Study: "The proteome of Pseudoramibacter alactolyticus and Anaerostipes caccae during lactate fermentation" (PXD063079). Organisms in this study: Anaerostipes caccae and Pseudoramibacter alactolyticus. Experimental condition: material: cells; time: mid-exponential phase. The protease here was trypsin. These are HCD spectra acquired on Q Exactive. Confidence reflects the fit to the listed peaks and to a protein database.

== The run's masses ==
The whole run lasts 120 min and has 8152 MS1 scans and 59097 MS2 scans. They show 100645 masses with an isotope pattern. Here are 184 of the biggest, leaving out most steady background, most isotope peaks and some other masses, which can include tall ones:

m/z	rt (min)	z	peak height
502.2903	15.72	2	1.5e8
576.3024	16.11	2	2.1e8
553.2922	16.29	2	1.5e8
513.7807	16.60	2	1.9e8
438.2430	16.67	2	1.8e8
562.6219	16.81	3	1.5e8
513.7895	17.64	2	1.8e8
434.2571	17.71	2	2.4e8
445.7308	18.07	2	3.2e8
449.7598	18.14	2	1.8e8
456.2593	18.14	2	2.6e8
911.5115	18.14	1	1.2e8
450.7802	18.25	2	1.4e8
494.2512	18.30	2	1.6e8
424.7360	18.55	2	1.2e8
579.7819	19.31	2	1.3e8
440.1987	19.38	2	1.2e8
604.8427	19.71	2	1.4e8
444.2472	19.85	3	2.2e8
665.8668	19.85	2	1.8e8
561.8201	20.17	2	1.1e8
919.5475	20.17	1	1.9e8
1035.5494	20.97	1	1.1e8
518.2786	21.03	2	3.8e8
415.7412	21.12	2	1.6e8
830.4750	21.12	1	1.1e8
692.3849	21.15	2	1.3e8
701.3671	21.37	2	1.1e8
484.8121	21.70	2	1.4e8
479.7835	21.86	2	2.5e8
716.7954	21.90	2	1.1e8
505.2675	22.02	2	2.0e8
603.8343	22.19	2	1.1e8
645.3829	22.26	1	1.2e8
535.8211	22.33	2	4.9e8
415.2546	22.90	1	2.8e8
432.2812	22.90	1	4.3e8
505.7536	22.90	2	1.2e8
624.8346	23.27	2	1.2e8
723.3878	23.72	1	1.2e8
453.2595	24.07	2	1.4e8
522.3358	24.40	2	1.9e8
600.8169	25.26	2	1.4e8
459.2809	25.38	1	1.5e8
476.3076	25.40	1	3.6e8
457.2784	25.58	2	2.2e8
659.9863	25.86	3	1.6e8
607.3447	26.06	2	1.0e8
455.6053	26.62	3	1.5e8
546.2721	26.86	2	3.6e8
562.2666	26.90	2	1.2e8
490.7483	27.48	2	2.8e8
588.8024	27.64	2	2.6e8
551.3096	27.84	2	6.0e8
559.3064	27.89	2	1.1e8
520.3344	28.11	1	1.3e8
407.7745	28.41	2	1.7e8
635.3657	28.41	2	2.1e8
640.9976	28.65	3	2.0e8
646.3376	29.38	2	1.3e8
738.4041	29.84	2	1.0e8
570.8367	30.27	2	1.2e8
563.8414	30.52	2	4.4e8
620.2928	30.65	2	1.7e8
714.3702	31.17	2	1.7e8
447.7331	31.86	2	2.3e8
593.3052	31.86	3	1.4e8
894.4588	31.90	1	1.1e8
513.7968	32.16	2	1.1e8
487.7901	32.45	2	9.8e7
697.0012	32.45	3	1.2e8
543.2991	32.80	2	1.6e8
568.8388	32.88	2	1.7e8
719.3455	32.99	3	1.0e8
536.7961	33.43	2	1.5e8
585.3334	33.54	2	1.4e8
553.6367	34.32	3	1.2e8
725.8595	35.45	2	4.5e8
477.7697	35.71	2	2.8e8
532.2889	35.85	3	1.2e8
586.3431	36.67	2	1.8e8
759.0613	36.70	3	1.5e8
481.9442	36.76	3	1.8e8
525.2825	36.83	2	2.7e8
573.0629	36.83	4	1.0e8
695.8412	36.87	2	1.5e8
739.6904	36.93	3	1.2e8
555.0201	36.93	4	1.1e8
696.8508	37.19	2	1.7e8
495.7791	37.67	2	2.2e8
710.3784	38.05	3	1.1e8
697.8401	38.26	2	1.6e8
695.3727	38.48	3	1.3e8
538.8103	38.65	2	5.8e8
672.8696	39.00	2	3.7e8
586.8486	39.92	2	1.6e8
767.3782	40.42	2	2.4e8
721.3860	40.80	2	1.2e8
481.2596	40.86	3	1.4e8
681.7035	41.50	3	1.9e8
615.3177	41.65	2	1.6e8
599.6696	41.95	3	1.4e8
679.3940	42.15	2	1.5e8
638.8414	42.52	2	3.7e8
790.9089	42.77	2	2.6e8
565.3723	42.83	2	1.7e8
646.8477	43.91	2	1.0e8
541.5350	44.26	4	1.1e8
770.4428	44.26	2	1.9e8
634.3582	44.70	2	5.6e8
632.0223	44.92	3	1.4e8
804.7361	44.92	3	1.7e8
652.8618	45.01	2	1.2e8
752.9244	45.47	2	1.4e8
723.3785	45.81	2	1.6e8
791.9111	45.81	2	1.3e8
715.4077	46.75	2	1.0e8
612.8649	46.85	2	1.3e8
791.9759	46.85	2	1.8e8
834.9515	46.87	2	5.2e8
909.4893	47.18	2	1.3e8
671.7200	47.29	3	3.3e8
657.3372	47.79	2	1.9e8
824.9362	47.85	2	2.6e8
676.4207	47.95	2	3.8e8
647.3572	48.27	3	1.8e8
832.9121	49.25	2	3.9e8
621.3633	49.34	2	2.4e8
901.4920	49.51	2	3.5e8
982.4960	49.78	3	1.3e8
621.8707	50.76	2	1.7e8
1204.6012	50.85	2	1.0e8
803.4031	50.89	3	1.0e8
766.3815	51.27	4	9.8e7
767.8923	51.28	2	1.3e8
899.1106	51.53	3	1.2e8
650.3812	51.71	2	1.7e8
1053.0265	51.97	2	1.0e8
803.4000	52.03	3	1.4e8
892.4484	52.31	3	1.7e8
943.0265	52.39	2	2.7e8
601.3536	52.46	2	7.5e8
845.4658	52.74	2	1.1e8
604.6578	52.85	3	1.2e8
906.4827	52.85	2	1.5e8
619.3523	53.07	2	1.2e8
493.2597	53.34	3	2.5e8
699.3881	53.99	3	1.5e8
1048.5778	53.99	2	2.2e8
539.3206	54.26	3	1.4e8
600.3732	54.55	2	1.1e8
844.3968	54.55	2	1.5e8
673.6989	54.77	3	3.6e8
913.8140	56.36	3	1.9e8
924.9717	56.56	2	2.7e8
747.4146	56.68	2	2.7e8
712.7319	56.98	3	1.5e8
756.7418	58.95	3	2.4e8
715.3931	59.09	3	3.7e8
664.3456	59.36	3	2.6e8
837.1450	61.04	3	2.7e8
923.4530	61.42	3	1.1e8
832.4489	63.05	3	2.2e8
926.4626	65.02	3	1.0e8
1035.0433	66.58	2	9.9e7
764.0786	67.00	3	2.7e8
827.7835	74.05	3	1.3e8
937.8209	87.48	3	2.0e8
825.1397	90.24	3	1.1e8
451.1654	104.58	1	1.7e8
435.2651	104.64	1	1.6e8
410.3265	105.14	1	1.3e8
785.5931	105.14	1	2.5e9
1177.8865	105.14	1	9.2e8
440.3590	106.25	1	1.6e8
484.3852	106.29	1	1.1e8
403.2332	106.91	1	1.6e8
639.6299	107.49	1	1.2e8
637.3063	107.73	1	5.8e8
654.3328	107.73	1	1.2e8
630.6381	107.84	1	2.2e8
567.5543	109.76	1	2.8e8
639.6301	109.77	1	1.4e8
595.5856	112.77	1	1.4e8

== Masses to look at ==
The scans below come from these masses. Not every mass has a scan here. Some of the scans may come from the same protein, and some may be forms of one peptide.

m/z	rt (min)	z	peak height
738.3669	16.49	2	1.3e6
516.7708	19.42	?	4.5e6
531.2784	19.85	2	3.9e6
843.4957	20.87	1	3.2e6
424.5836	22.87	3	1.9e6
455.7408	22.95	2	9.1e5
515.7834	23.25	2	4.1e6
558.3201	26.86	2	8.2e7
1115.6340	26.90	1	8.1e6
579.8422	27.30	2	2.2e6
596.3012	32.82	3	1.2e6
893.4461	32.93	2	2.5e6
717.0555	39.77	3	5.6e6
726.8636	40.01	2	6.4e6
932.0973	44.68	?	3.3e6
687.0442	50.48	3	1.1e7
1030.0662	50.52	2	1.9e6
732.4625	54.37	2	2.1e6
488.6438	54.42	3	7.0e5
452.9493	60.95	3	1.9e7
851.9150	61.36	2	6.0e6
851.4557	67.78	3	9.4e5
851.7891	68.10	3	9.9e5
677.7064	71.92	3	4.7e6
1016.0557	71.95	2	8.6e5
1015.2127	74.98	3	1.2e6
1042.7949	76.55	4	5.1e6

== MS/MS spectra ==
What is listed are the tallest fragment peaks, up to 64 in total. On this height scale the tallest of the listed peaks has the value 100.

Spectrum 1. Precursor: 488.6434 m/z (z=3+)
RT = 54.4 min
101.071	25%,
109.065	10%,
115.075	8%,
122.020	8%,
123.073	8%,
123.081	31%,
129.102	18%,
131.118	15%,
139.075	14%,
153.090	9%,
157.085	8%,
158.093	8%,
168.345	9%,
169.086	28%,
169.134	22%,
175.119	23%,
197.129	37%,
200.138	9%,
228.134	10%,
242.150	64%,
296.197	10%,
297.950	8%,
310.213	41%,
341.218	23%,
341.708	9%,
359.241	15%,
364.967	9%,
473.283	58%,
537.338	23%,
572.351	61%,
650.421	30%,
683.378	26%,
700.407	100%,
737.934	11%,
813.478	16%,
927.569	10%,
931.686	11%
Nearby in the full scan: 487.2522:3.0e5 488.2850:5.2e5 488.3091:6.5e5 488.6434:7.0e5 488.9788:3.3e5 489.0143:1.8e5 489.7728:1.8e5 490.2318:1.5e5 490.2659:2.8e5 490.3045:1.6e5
Match: IQVPVLIQVNLAR as its M+1 isotope
ID confidence: 0.99
Source protein: Pyridoxal phosphate homeostasis protein (ANACAC_00306, B0M9T3, Anaerostipes caccae)
Peaks accounted for: 175.119 (y1), 359.241 (y3), 473.283 (y4), 572.351 (y5), 700.407 (y6), 242.150 (b2), 341.218 (b3), 537.338 (b5), 650.421 (b6), 158.093 (y1-NH3), 683.378 (y6-NH3), 169.134 (internal VP-CO), 197.129 (internal VP), 200.138 (internal QV-CO), 228.134 (internal QV), 296.197 (internal VPV), 310.213 (internal PVL), 101.071 (imm. Q)

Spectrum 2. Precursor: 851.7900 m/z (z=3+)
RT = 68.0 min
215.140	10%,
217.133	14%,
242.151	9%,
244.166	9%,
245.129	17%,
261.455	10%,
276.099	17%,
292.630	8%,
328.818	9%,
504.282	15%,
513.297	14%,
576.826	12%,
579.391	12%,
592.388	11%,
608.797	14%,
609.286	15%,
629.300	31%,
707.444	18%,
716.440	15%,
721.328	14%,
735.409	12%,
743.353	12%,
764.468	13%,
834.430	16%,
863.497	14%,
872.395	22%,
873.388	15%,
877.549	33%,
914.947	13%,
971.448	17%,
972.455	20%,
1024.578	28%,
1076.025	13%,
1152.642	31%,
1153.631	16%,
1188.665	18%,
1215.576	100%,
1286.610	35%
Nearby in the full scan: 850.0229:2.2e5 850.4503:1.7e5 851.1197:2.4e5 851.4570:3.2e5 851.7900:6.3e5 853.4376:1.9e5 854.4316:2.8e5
Match: LPGVLVQGLM(+15.99)QIAPFVENPENNR as its M+2 isotope
ID confidence: 0.98
Source protein: Pyridoxal phosphate homeostasis protein (ANACAC_00306, B0M9T3, Anaerostipes caccae)
Peaks accounted for: 629.300 (y5), 743.353 (y6), 872.395 (y7), 971.448 (y8), 1215.576 (y10), 1286.610 (y11), 579.391 (b6), 707.444 (b7), 764.468 (b8), 877.549 (b9), 1024.578 (b10), 1152.642 (b11), 217.133 (internal PF-CO), 242.151 (internal QI), 245.129 (internal PF), 276.099 (internal M(+15.99)Q), 972.455 (y8 iso1)

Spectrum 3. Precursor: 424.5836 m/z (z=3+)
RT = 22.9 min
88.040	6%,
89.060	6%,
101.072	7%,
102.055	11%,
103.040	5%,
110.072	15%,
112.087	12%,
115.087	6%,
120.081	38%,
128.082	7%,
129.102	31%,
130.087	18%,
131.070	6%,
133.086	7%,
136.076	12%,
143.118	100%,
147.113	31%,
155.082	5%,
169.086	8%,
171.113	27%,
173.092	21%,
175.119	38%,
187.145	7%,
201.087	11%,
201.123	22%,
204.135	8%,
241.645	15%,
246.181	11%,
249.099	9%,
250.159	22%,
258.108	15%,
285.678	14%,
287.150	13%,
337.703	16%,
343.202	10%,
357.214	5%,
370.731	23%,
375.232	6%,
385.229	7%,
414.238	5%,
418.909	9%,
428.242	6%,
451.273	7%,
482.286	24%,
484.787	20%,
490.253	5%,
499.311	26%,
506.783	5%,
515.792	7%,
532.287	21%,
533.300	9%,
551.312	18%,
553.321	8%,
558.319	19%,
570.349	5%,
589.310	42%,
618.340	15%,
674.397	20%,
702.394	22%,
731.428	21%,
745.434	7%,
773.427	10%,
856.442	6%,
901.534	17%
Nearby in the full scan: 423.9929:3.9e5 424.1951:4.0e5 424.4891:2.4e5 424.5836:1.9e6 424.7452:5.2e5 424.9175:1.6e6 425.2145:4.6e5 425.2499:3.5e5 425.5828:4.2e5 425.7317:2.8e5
Match: FRLDGIAPARR
ID confidence: 0.99
Source protein: Chaperone protein DnaK (dnaK, B0ME07, Anaerostipes caccae)
Peaks accounted for: 175.119 (y1), 499.311 (y4), 250.159 (y4 2+), 570.349 (y5), 285.678 (y5 2+), 370.731 (y7 2+), 428.242 (y8 2+), 484.787 (y9 2+), 532.287 (b4), 589.310 (b5), 702.394 (b6), 773.427 (b7), 385.229 (y3-NH3), 482.286 (y4-NH3), 241.645 (y4-NH3 2+), 553.321 (y5-NH3), 287.150 (b2-NH3), 674.397 (a6), 745.434 (a7), 418.909 (precursor-NH3 3+), 88.040 (imm. D), 112.087 (imm. R-NH3), 120.081 (imm. F)

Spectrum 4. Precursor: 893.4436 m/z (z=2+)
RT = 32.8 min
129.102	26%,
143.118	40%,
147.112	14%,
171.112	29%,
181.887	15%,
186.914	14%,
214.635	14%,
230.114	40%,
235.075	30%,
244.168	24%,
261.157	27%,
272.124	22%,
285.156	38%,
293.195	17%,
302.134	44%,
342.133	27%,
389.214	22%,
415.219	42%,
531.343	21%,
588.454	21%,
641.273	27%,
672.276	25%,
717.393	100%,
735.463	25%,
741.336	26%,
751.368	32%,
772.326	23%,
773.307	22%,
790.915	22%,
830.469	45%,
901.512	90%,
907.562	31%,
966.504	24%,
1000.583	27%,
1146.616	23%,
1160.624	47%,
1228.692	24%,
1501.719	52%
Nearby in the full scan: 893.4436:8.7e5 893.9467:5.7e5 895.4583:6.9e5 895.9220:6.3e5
Match: GINPDEC(+57.02)VAIGASIQGGK
ID confidence: 0.99
Source protein: Chaperone protein DnaK (dnaK, B0ME07, Anaerostipes caccae)
Peaks accounted for: 147.112 (y1), 261.157 (y3), 389.214 (y4), 717.393 (y8), 830.469 (y9), 901.512 (y10), 1000.583 (y11), 1160.624 (y12), 1501.719 (y15), 751.368 (y15 2+), 171.112 (b2), 285.156 (b3), 129.102 (y1-H2O), 143.118 (a2)

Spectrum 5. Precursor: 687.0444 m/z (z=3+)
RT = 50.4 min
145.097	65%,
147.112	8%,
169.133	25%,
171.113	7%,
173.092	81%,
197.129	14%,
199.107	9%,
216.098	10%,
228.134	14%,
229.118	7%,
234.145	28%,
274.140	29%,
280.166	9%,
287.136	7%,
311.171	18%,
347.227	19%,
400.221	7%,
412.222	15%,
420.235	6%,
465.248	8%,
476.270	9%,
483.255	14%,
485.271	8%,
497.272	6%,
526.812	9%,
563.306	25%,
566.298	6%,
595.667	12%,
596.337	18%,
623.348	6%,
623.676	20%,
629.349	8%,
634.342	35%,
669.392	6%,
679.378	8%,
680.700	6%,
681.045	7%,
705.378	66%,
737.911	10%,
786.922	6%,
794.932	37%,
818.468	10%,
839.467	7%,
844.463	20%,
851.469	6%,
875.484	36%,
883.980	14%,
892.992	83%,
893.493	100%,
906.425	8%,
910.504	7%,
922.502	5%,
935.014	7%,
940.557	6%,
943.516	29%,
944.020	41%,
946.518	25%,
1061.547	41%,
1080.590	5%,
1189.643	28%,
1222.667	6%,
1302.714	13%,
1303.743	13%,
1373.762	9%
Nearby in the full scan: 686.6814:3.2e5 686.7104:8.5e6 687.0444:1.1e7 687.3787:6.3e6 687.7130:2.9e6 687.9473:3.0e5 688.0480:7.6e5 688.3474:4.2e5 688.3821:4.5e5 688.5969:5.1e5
Match: TATPVNTALKDAGIAASELSK as its M+1 isotope
ID confidence: 0.99
Source protein: Chaperone protein DnaK (dnaK, B0ME07, Anaerostipes caccae)
Peaks accounted for: 147.112 (y1), 234.145 (y2), 347.227 (y3), 476.270 (y4), 563.306 (y5), 634.342 (y6), 705.378 (y7), 818.468 (y8), 875.484 (y9), 946.518 (y10), 1061.547 (y11), 1189.643 (y12), 1373.762 (y14), 737.911 (y15 2+), 794.932 (y16 2+), 844.463 (y17 2+), 892.992 (y18 2+), 595.667 (y18 3+), 943.516 (y19 2+), 629.349 (y19 3+), 173.092 (b2), 274.140 (b3), 465.248 (y10-NH3 2+), 883.980 (y18-H2O 2+), 566.298 (b6-H2O), 851.469 (b9-H2O), 145.097 (a2), 680.700 (precursor-H2O 3+), 169.133 (internal PV-CO), 171.113 (internal GI), 197.129 (internal PV), 199.107 (internal TP), 216.098 (internal NT), 287.136 (internal NTA), 311.171 (internal PVN), 400.221 (internal NTAL), 412.222 (internal TPVN), 483.255 (internal PVNTA), 596.337 (internal PVNTAL), 893.493 (y18 2+ iso1), 944.020 (y19 2+ iso1)

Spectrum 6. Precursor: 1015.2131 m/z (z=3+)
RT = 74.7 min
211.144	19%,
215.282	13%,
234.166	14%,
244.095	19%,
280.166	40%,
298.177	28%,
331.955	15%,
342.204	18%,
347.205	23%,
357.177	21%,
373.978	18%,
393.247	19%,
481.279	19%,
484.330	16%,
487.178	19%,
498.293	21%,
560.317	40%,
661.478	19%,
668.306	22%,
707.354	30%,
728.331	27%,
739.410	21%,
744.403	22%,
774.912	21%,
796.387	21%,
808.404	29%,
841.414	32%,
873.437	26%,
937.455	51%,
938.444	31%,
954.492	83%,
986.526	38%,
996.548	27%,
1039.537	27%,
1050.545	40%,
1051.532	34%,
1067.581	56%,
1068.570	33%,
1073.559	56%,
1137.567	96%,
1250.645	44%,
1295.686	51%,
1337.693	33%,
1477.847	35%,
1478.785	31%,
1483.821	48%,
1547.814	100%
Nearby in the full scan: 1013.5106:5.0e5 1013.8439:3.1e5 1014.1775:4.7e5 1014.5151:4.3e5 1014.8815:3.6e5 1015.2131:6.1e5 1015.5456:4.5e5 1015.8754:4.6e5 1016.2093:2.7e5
Match: LAGDAGAGDILLLDVTPLSLSIETM(+15.99)GGVATR as its M+1 isotope
ID confidence: 0.99
Source protein: Chaperone protein DnaK (dnaK, B0ME07, Anaerostipes caccae)
Peaks accounted for: 347.205 (y3), 560.317 (y6), 707.354 (y7), 808.404 (y8), 937.455 (y9), 1050.545 (y10), 1137.567 (y11), 1250.645 (y12), 1337.693 (y13), 1547.814 (y15), 357.177 (b4), 728.331 (b9), 841.414 (b10), 954.492 (b11), 1067.581 (b12), 1295.686 (b14), 744.403 (y8-CH4SO), 986.526 (y10-CH4SO), 1073.559 (y11-CH4SO), 1483.821 (y15-CH4SO), 211.144 (internal PL), 244.095 (internal AGD), 280.166 (internal VTP-H2O), 298.177 (internal VTP), 342.204 (internal DIL), 498.293 (internal PLSLS)

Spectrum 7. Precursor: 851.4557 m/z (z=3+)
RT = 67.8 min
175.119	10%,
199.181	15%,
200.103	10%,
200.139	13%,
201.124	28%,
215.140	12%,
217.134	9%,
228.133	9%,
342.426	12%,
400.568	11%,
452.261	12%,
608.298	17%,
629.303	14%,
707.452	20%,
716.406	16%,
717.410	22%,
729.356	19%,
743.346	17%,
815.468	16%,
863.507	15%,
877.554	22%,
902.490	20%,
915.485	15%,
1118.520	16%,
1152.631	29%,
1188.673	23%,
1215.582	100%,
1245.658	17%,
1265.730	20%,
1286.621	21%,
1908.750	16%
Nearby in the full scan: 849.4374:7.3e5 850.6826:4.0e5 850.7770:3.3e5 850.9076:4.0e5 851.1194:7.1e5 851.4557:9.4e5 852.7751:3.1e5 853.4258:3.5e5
Match: LPGVLVQGLM(+15.99)QIAPFVENPENNR as its M+1 isotope
ID confidence: 0.85
Next best: LP(+15.99)GVLVQGLMQIAPFVENPENNR as its M+1 isotope (0.05)
Source protein: Pyridoxal phosphate homeostasis protein (ANACAC_00306, B0M9T3, Anaerostipes caccae)
Fragments explained for the leading candidate: 175.119 (y1), 629.303 (y5), 743.346 (y6), 1118.520 (y9), 1215.582 (y10), 608.298 (y10 2+), 1286.621 (y11), 707.452 (b7), 877.554 (b9), 1152.631 (b11), 1265.730 (b12), 200.139 (internal VQ-CO), 228.133 (internal VQ)

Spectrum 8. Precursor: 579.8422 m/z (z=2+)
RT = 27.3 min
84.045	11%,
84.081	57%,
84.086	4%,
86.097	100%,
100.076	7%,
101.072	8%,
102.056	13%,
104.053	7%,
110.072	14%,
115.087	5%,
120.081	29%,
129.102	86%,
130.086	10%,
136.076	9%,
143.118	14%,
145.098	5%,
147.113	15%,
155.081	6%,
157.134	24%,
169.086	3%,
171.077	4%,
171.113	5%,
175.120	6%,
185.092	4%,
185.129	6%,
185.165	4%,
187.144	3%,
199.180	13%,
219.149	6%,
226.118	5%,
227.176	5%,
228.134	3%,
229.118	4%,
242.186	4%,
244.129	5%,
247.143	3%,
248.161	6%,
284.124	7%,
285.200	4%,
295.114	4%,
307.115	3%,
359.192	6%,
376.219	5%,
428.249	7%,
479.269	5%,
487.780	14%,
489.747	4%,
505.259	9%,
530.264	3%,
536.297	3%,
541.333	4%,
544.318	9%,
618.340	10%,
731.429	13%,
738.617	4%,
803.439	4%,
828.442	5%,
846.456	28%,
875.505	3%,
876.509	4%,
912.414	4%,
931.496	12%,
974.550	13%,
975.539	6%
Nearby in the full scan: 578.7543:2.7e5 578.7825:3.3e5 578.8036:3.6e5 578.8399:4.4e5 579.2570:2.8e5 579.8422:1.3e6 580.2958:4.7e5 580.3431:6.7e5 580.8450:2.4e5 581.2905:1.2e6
Match: ALKDLLEQTK
ID confidence: 0.99
Source protein: Chaperone protein DnaK (dnaK, B0ME07, Anaerostipes caccae)
Peaks accounted for: 147.113 (y1), 248.161 (y2), 376.219 (y3), 505.259 (y4), 618.340 (y5), 731.429 (y6), 846.456 (y7), 974.550 (y8), 487.780 (y8 2+), 544.318 (y9 2+), 185.129 (b2), 428.249 (b4), 541.333 (b5), 129.102 (y1-H2O), 130.086 (y1-NH3), 359.192 (y3-NH3), 828.442 (y7-H2O), 479.269 (y8-NH3 2+), 157.134 (a2), 199.180 (internal LL-CO), 227.176 (internal LL), 229.118 (internal DL), 242.186 (internal LK), 244.129 (internal KD), 84.045 (imm. E-H2O), 84.081 (imm. K-NH3), 86.097 (imm. L/I), 101.072 (imm. Q), 102.056 (imm. E)

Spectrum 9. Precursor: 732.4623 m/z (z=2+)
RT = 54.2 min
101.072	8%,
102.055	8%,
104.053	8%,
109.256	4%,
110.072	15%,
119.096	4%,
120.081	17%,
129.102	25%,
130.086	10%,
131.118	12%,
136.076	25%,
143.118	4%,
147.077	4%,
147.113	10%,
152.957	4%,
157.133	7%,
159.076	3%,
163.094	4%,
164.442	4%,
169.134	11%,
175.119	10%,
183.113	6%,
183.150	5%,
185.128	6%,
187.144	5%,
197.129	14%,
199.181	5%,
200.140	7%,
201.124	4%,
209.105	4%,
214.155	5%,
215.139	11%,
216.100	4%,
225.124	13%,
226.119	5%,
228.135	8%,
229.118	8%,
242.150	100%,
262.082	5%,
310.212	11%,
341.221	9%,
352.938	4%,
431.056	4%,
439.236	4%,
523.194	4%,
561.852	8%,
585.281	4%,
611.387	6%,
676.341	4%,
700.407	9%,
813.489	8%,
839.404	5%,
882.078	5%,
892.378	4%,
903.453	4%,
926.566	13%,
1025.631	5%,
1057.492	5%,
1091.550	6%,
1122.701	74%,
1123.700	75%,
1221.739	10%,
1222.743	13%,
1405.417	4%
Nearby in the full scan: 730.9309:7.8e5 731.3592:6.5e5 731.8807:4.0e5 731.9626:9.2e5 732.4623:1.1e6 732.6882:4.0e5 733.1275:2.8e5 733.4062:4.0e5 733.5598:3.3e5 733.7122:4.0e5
Match: IQVPVLIQVNLAR as its M+1 isotope
ID confidence: 0.99
Source protein: Pyridoxal phosphate homeostasis protein (ANACAC_00306, B0M9T3, Anaerostipes caccae)
Peaks accounted for: 175.119 (y1), 700.407 (y6), 813.489 (y7), 926.566 (y8), 1025.631 (y9), 1122.701 (y10), 561.852 (y10 2+), 611.387 (y11 2+), 242.150 (b2), 341.221 (b3), 225.124 (b2-NH3), 214.155 (a2), 310.212 (internal PVL), 101.072 (imm. Q), 1123.700 (y10 iso1)

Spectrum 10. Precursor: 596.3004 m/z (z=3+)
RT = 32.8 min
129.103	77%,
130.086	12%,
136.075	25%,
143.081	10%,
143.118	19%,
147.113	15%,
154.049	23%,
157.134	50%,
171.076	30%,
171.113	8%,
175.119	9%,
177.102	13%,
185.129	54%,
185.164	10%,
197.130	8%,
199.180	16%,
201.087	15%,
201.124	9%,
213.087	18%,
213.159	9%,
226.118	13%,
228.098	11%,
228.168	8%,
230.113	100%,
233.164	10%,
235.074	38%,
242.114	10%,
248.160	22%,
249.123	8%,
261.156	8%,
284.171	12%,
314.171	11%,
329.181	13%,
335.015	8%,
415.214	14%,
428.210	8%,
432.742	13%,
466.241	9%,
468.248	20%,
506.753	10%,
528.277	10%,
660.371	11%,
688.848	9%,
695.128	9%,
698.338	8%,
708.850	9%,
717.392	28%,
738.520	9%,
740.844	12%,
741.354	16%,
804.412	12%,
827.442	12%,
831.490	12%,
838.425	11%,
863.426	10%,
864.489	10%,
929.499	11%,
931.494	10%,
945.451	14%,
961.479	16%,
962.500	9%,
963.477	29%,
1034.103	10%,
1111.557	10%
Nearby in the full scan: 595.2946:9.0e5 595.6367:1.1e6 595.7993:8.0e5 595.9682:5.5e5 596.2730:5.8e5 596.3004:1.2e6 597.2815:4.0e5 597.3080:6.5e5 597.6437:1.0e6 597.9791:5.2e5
Match: GINPDEC(+57.02)VAIGASIQGGK as its M+1 isotope
ID confidence: 0.75
Source protein: Chaperone protein DnaK (dnaK, B0ME07, Anaerostipes caccae), if the peptide is right
Peaks accounted for: 147.113 (y1), 261.156 (y3), 660.371 (y7), 717.392 (y8), 171.113 (b2), 129.103 (y1-H2O), 130.086 (y1-NH3), 143.118 (a2)

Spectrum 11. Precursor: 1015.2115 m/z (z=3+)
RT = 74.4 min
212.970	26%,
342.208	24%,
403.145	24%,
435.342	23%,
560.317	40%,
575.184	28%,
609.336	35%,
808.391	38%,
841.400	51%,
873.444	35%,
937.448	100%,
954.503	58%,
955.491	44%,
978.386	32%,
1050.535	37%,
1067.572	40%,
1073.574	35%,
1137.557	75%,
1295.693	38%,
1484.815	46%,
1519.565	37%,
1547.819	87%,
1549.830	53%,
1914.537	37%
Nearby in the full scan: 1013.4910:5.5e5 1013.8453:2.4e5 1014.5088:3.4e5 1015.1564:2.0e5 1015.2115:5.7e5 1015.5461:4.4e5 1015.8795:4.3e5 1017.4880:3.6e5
Match: LAGDAGAGDILLLDVTPLSLSIETM(+15.99)GGVATR as its M+1 isotope
ID confidence: 0.90
Source protein: Chaperone protein DnaK (dnaK, B0ME07, Anaerostipes caccae)
Peaks accounted for: 560.317 (y6), 808.391 (y8), 937.448 (y9), 1050.535 (y10), 1137.557 (y11), 1547.819 (y15), 841.400 (b10), 954.503 (b11), 1067.572 (b12), 1295.693 (b14), 873.444 (y9-CH4SO)

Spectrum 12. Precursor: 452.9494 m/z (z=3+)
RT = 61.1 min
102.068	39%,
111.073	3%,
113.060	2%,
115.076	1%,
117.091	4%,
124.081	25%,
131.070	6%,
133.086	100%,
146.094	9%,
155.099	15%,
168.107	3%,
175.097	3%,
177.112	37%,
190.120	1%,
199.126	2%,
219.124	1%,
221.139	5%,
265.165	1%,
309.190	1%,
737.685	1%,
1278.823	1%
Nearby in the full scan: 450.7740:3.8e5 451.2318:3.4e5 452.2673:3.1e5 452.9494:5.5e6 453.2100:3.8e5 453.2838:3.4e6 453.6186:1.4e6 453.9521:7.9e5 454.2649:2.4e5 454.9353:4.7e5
Match: no peptide assigned

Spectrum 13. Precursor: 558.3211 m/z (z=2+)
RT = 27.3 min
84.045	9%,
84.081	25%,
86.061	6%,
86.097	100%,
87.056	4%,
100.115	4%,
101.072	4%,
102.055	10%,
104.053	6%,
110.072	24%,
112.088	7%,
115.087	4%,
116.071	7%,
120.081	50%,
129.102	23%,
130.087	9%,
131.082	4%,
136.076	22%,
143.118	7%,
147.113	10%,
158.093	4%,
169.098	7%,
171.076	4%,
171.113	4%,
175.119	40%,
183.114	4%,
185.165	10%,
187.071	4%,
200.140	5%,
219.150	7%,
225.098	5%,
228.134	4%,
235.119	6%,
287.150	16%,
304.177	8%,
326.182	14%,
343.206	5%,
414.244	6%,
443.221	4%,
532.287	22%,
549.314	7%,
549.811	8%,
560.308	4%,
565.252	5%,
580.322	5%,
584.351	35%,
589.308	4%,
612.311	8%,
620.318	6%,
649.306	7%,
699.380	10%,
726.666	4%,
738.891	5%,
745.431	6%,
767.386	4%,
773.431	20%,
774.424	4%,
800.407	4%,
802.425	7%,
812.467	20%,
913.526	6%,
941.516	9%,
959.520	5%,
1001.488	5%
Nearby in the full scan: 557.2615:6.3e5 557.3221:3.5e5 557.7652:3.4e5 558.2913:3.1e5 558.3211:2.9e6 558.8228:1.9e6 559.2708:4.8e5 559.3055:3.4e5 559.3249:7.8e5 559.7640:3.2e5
Compared with scan 3, the neutral mass is about 156.10 Da lighter. The peaks in common include scan 3's b4, b5, b7 and y1. Shifted by that mass: that scan's y4 to 343.206 (y3 here), y5 to 414.244 (y4 here).
Match: FRLDGIAPAR
ID confidence: 0.99
Source protein: Chaperone protein DnaK (dnaK, B0ME07, Anaerostipes caccae)
Peaks accounted for: 175.119 (y1), 343.206 (y3), 414.244 (y4), 584.351 (y6), 699.380 (y7), 812.467 (y8), 304.177 (b2), 532.287 (b4), 589.308 (b5), 773.431 (b7), 941.516 (b9), 158.093 (y1-NH3), 326.182 (y3-NH3), 287.150 (b2-NH3), 745.431 (a7), 913.526 (a9), 549.314 (precursor-H2O 2+), 549.811 (precursor-NH3 2+), 143.118 (internal GI-CO), 169.098 (internal AP), 171.113 (internal GI), 86.097 (imm. L/I), 112.088 (imm. R-NH3), 120.081 (imm. F)

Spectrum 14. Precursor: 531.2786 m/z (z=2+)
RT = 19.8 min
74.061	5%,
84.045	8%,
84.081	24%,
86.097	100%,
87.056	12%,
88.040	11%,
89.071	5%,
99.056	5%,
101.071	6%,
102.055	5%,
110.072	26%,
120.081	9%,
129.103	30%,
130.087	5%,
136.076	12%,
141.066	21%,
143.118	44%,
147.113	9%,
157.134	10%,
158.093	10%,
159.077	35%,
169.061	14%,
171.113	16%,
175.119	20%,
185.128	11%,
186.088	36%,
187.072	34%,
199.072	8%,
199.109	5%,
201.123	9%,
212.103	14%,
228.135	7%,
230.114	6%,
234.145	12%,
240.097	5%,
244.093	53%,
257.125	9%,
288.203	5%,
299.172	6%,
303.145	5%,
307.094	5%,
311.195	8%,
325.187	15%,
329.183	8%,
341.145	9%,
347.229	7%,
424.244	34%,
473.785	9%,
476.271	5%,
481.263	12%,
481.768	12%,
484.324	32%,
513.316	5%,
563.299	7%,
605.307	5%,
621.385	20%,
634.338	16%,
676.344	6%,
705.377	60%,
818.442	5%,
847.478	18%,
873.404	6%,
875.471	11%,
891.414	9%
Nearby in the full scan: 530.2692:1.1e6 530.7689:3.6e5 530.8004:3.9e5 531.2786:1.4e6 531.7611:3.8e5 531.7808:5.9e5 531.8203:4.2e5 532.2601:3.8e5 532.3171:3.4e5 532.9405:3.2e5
Match: DAGIAASELSK
ID confidence: 0.99
Source protein: Chaperone protein DnaK (dnaK, B0ME07, Anaerostipes caccae)
Peaks accounted for: 147.113 (y1), 234.145 (y2), 347.229 (y3), 476.271 (y4), 563.299 (y5), 634.338 (y6), 705.377 (y7), 187.072 (b2), 244.093 (b3), 129.103 (y1-H2O), 130.087 (y1-NH3), 169.061 (b2-H2O), 88.040 (a1), 159.077 (a2), 212.103 (internal AAS-H2O), 230.114 (internal AAS), 84.045 (imm. E-H2O), 84.081 (imm. K-NH3), 86.097 (imm. L/I), 102.055 (imm. E)

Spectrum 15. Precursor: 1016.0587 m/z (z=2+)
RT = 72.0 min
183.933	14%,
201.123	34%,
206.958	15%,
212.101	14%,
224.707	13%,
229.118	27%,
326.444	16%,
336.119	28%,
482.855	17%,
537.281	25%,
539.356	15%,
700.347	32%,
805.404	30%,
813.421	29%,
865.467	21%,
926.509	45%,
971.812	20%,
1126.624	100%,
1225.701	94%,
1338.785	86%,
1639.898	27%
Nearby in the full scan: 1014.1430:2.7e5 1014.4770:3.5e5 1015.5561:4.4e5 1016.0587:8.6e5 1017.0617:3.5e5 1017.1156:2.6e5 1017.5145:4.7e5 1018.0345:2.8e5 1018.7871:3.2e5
Match: DIYGDKLVSILLYGSFAR as its M+1 isotope
ID confidence: 0.90
Source protein: Nucleotidyltransferase domain protein (ANACAC_02346, B0MF11, Anaerostipes caccae)
Peaks accounted for: 537.281 (y5), 700.347 (y6), 813.421 (y7), 926.509 (y8), 1126.624 (y10), 1225.701 (y11), 1338.785 (y12), 229.118 (b2), 805.404 (b7), 201.123 (a2), 336.119 (internal YGD)

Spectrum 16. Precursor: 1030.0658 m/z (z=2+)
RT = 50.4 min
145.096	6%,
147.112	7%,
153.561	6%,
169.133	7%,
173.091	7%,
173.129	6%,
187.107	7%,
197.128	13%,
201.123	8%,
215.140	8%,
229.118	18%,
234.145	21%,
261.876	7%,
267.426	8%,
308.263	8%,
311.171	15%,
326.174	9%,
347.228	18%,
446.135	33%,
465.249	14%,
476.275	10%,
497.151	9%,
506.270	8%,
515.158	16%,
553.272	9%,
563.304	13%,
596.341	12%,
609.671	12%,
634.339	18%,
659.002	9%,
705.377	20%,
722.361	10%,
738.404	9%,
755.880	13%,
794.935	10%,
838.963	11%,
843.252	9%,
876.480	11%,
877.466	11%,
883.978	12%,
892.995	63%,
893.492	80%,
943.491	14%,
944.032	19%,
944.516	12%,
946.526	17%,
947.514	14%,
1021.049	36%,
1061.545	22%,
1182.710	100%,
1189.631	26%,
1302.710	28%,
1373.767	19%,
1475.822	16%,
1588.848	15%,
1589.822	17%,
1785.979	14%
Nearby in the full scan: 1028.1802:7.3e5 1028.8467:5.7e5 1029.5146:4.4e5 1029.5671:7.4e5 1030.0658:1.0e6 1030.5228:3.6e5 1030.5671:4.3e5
Match: TATPVNTALKDAGIAASELSK as its M+1 isotope
ID confidence: 0.99
Source protein: Chaperone protein DnaK (dnaK, B0ME07, Anaerostipes caccae)
Peaks accounted for: 147.112 (y1), 234.145 (y2), 347.228 (y3), 476.275 (y4), 563.304 (y5), 634.339 (y6), 705.377 (y7), 946.526 (y10), 1061.545 (y11), 1189.631 (y12), 1302.710 (y13), 1373.767 (y14), 1588.848 (y16), 794.935 (y16 2+), 892.995 (y18 2+), 173.091 (b2), 465.249 (y10-NH3 2+), 883.978 (y18-H2O 2+), 947.514 (b20-H2O 2+), 145.096 (a2), 1021.049 (precursor-NH3 2+), 169.133 (internal PV-CO), 173.129 (internal LS-CO), 197.128 (internal PV), 201.123 (internal LS), 311.171 (internal PVN), 596.341 (internal PVNTAL), 893.492 (y18 2+ iso1)

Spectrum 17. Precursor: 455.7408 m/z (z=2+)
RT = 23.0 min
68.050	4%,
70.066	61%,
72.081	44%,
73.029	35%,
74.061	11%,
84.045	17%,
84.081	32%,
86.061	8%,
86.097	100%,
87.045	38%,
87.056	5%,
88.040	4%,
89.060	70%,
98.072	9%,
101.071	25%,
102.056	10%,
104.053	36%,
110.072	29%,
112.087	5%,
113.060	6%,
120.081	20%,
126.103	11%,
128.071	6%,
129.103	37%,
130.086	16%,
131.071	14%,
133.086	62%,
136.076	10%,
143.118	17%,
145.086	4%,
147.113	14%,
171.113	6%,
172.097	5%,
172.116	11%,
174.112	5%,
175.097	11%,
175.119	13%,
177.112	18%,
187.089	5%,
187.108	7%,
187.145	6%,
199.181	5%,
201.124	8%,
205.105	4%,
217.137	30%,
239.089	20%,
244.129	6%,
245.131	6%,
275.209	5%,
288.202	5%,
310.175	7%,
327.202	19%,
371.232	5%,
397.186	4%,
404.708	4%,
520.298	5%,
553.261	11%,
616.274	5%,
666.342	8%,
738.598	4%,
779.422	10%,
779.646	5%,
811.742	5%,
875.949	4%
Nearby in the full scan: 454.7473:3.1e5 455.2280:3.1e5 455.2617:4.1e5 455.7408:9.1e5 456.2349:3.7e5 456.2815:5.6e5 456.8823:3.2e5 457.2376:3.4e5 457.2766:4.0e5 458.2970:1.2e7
Match: MLIDQYK
ID confidence: 0.98
Source protein: Pyridoxal phosphate homeostasis protein (ANACAC_00306, B0M9T3, Anaerostipes caccae)
Peaks accounted for: 147.113 (y1), 310.175 (y2), 553.261 (y4), 666.342 (y5), 779.422 (y6), 245.131 (b2), 129.103 (y1-H2O), 130.086 (y1-NH3), 217.137 (a2), 84.045 (imm. Q-NH3), 84.081 (imm. K-NH3), 86.097 (imm. L/I), 88.040 (imm. D), 101.071 (imm. Q), 104.053 (imm. M), 136.076 (imm. Y)

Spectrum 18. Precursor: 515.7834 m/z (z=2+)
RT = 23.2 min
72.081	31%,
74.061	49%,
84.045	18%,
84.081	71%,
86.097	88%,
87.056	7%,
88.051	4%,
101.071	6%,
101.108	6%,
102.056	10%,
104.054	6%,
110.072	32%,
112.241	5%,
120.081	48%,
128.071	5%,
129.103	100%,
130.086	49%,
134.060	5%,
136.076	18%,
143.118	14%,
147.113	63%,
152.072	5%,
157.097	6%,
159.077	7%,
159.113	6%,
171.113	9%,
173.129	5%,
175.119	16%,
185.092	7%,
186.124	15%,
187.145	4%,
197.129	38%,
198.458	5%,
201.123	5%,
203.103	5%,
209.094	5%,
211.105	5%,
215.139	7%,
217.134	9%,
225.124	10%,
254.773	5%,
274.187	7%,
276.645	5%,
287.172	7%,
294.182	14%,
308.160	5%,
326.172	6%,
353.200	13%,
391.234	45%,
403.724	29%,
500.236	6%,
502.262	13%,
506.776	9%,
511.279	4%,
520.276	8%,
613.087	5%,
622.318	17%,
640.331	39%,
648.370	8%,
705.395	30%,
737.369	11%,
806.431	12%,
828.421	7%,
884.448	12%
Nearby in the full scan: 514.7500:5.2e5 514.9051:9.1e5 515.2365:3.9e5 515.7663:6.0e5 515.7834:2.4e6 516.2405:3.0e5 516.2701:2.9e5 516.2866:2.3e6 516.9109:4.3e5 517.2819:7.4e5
Match: (-17.03)-QLTGKEPFK
ID confidence: 0.99
Source protein: Chaperone protein DnaK (dnaK, B0ME07, Anaerostipes caccae)
Peaks accounted for: 147.113 (y1), 294.182 (y2), 391.234 (y3), 520.276 (y4), 648.370 (y5), 705.395 (y6), 353.200 (y6 2+), 806.431 (y7), 403.724 (y7 2+), 225.124 (b2), 326.172 (b3), 511.279 (b5), 640.331 (b6), 884.448 (b8), 129.103 (y1-H2O), 130.086 (y1-NH3), 502.262 (y4-H2O), 308.160 (b3-H2O), 622.318 (b6-H2O), 84.045 (a1), 197.129 (a2), 506.776 (precursor-H2O 2+), 159.077 (internal TG), 186.124 (internal GK), 187.145 (internal LT-CO), 215.139 (internal LT), 287.172 (internal TGK), 74.061 (imm. T), 84.081 (imm. K-NH3), 86.097 (imm. L/I), 101.071 (imm. Q), 101.108 (imm. K), 102.056 (imm. E), 120.081 (imm. F)

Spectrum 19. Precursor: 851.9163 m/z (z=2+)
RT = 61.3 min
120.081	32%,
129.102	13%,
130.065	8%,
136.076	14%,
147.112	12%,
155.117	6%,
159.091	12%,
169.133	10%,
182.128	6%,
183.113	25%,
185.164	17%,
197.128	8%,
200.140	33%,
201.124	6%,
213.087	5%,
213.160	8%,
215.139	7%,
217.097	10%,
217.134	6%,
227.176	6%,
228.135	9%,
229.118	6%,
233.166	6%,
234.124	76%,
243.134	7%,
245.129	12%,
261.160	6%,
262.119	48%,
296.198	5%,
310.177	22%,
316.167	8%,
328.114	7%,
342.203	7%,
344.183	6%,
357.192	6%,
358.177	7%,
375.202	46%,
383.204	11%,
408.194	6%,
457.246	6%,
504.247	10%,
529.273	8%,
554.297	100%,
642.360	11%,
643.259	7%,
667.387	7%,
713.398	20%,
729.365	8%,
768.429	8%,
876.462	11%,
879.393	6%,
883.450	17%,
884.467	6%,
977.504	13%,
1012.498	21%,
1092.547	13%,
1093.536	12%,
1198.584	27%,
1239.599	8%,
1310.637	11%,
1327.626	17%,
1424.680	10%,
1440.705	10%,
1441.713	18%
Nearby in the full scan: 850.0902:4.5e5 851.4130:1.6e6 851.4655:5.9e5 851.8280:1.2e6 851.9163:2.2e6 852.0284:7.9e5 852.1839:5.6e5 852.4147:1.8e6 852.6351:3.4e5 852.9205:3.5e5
Match: NFLEWEDTLPFYK as its M+1 isotope
ID confidence: 0.99
Source protein: Nucleotidyltransferase domain protein (ANACAC_02346, B0MF11, Anaerostipes caccae)
Peaks accounted for: 147.112 (y1), 310.177 (y2), 457.246 (y3), 554.297 (y4), 667.387 (y5), 768.429 (y6), 883.450 (y7), 1012.498 (y8), 1198.584 (y9), 1327.626 (y10), 1440.705 (y11), 262.119 (b2), 375.202 (b3), 504.247 (b4), 129.102 (y1-H2O), 357.192 (b3-H2O), 358.177 (b3-NH3), 234.124 (a2), 197.128 (internal TL-H2O), 215.139 (internal TL), 217.134 (internal PF-CO), 233.166 (internal FL-CO), 243.134 (internal LE), 245.129 (internal PF), 261.160 (internal FL), 408.194 (internal PFY), 120.081 (imm. F), 136.076 (imm. Y), 159.091 (imm. W), 1441.713 (y11 iso1)

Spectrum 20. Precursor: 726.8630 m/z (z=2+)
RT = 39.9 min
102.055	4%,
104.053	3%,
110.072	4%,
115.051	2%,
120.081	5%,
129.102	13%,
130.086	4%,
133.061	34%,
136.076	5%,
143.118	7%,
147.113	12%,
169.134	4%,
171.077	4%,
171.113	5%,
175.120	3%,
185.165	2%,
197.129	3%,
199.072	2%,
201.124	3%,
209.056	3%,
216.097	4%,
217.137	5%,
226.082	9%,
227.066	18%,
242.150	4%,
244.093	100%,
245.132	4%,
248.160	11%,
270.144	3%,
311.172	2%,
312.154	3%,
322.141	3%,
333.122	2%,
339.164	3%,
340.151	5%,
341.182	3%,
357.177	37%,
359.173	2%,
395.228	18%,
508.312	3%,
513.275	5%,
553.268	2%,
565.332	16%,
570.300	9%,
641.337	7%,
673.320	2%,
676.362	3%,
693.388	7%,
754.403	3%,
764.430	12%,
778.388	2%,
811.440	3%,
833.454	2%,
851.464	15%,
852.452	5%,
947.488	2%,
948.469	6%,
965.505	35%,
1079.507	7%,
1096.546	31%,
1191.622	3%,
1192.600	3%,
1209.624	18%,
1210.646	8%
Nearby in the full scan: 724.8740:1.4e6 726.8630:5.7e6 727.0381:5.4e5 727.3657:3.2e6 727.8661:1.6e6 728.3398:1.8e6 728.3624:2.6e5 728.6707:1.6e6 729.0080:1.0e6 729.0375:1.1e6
Match: DQLMNSAQGLFTK
ID confidence: 0.99
Source protein: Chaperone protein DnaK (dnaK, B0ME07, Anaerostipes caccae)
Peaks accounted for: 147.113 (y1), 248.160 (y2), 395.228 (y3), 508.312 (y4), 565.332 (y5), 693.388 (y6), 764.430 (y7), 851.464 (y8), 965.505 (y9), 1096.546 (y10), 1209.624 (y11), 244.093 (b2), 357.177 (b3), 129.102 (y1-H2O), 130.086 (y1-NH3), 676.362 (y6-NH3), 833.454 (y8-H2O), 947.488 (y9-H2O), 948.469 (y9-NH3), 1191.622 (y11-H2O), 1192.600 (y11-NH3), 226.082 (b2-H2O), 227.066 (b2-NH3), 339.164 (b3-H2O), 340.151 (b3-NH3), 216.097 (a2), 143.118 (internal GL-CO), 171.113 (internal GL), 217.137 (internal LM-CO), 242.150 (internal QL), 245.132 (internal LM), 333.122 (internal MNS), 359.173 (internal LMN), 104.053 (imm. M), 120.081 (imm. F)

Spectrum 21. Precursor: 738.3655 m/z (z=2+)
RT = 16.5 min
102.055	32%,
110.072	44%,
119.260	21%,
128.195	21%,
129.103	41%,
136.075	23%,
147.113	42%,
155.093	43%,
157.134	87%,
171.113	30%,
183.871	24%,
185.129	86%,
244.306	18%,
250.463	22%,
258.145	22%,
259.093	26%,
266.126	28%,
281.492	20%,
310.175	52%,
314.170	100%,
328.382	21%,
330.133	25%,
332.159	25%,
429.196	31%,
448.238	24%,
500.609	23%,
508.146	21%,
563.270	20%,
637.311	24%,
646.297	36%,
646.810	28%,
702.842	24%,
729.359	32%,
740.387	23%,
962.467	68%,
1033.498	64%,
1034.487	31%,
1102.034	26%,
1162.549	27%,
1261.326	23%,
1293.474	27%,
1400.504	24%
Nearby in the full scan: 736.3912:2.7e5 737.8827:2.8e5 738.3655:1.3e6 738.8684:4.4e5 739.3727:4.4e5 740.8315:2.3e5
Match: ALEEAGDKVDATEK
ID confidence: 0.99
Source protein: Chaperone protein DnaK (dnaK, B0ME07, Anaerostipes caccae)
Peaks accounted for: 147.113 (y1), 448.238 (y4), 563.270 (y5), 962.467 (y9), 1033.498 (y10), 1162.549 (y11), 646.297 (y12 2+), 702.842 (y13 2+), 185.129 (b2), 314.170 (b3), 129.103 (y1-H2O), 258.145 (y2-H2O), 637.311 (y12-H2O 2+), 157.134 (a2), 729.359 (precursor-H2O 2+), 259.093 (internal EE), 102.055 (imm. E)

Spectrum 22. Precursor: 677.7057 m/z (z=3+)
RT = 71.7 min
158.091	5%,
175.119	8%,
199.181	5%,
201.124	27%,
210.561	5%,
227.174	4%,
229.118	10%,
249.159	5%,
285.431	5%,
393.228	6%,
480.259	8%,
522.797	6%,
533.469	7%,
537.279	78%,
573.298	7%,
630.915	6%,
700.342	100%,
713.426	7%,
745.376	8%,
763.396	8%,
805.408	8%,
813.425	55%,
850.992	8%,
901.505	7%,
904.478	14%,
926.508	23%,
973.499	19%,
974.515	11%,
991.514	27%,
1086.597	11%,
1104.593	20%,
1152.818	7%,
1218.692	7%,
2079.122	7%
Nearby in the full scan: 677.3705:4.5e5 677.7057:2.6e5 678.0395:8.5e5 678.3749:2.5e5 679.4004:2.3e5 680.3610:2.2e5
Match: DIYGDKLVSILLYGSFAR as its M+1 isotope
ID confidence: 0.99
Source protein: Nucleotidyltransferase domain protein (ANACAC_02346, B0MF11, Anaerostipes caccae)
Peaks accounted for: 175.119 (y1), 393.228 (y3), 480.259 (y4), 537.279 (y5), 700.342 (y6), 813.425 (y7), 926.508 (y8), 901.505 (y16 2+), 229.118 (b2), 805.408 (b7), 904.478 (b8), 991.514 (b9), 1104.593 (b10), 158.091 (y1-NH3), 973.499 (b9-H2O), 1086.597 (b10-H2O), 201.124 (a2), 199.181 (internal IL-CO), 227.174 (internal IL)

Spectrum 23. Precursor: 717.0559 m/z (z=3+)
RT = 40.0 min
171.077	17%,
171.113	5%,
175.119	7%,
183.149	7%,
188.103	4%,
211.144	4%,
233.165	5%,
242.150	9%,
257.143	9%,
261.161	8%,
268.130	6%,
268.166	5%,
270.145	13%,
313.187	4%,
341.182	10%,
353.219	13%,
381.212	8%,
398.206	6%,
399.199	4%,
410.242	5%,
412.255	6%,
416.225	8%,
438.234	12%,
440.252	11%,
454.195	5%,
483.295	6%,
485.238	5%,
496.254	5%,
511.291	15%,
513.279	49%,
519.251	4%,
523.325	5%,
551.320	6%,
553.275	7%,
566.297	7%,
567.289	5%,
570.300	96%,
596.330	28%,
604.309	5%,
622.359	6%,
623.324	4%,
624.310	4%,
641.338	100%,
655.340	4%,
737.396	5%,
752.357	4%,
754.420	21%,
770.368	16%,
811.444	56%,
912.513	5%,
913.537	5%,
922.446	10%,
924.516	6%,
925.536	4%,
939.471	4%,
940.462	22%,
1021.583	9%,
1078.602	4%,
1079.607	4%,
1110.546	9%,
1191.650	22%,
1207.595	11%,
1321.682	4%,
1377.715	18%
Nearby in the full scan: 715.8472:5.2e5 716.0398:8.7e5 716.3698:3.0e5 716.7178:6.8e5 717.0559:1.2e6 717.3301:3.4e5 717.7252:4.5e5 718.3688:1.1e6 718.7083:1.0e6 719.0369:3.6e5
Match: unidentified

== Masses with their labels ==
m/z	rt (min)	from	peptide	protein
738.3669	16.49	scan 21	ALEEAGDKVDATEK	dnaK
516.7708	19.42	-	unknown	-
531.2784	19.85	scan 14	DAGIAASELSK	dnaK
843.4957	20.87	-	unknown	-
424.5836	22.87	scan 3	FRLDGIAPARR	dnaK
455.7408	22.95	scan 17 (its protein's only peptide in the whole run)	MLIDQYK	Pyridoxal phosphate homeostasis protein (B0M9T3) (rests on one peptide)
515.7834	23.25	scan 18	(-17.03)-QLTGKEPFK	dnaK
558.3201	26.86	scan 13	FRLDGIAPAR	dnaK
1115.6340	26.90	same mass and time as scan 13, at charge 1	FRLDGIAPAR	dnaK
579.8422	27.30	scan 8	ALKDLLEQTK	dnaK
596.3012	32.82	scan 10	GINPDEC(+57.02)VAIGASIQGGK as its M+1 isotope (uncertain)	dnaK, if the peptide is right
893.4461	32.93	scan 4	GINPDEC(+57.02)VAIGASIQGGK	dnaK
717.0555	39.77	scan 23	unknown	-
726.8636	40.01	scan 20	DQLMNSAQGLFTK	dnaK
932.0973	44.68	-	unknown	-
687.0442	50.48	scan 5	TATPVNTALKDAGIAASELSK as its M+1 isotope	dnaK
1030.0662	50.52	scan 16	TATPVNTALKDAGIAASELSK as its M+1 isotope	dnaK
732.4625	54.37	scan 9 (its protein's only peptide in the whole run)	IQVPVLIQVNLAR as its M+1 isotope	Pyridoxal phosphate homeostasis protein (B0M9T3) (rests on one peptide)
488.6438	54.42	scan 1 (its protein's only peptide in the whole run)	IQVPVLIQVNLAR as its M+1 isotope	Pyridoxal phosphate homeostasis protein (B0M9T3) (rests on one peptide)
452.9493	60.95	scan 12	unknown	-
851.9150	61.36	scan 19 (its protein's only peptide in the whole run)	NFLEWEDTLPFYK as its M+1 isotope	Nucleotidyltransferase domain protein (B0MF11) (rests on one peptide)
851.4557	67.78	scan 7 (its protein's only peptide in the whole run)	LPGVLVQGLM(+15.99)QIAPFVENPENNR as its M+1 isotope (site uncertain)	Pyridoxal phosphate homeostasis protein (B0M9T3) (rests on one peptide)
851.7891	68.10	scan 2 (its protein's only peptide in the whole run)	LPGVLVQGLM(+15.99)QIAPFVENPENNR as its M+2 isotope	Pyridoxal phosphate homeostasis protein (B0M9T3) (rests on one peptide)
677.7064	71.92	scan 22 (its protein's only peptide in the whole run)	DIYGDKLVSILLYGSFAR as its M+1 isotope	Nucleotidyltransferase domain protein (B0MF11) (rests on one peptide)
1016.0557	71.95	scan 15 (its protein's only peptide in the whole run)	DIYGDKLVSILLYGSFAR as its M+1 isotope	Nucleotidyltransferase domain protein (B0MF11) (rests on one peptide)
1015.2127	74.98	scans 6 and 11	LAGDAGAGDILLLDVTPLSLSIETM(+15.99)GGVATR as its M+1 isotope	dnaK
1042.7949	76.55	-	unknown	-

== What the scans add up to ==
- Scans 1, 2, 7, 9 and 17: 3 peptides of Pyridoxal phosphate homeostasis protein (ANACAC_00306, B0M9T3, Anaerostipes caccae). These scans cover residues 1-7, 115-127 and 149-171 of its 230 residues.
- Scans 3, 4, 5, 6, 8, 11, 13, 14, 16, 18, 20 and 21: 10 peptides of Chaperone protein DnaK (dnaK, B0ME07, Anaerostipes caccae). These scans cover residues 287-307, 326-383, 430-440, 522-535, 544-553 and 570-582 of its 619 residues. Scan 10 may belong here too.
- Scans 15, 19 and 22: 2 peptides of Nucleotidyltransferase domain protein (ANACAC_02346, B0MF11, Anaerostipes caccae). These scans cover residues 17-34 and 85-97 of its 109 residues.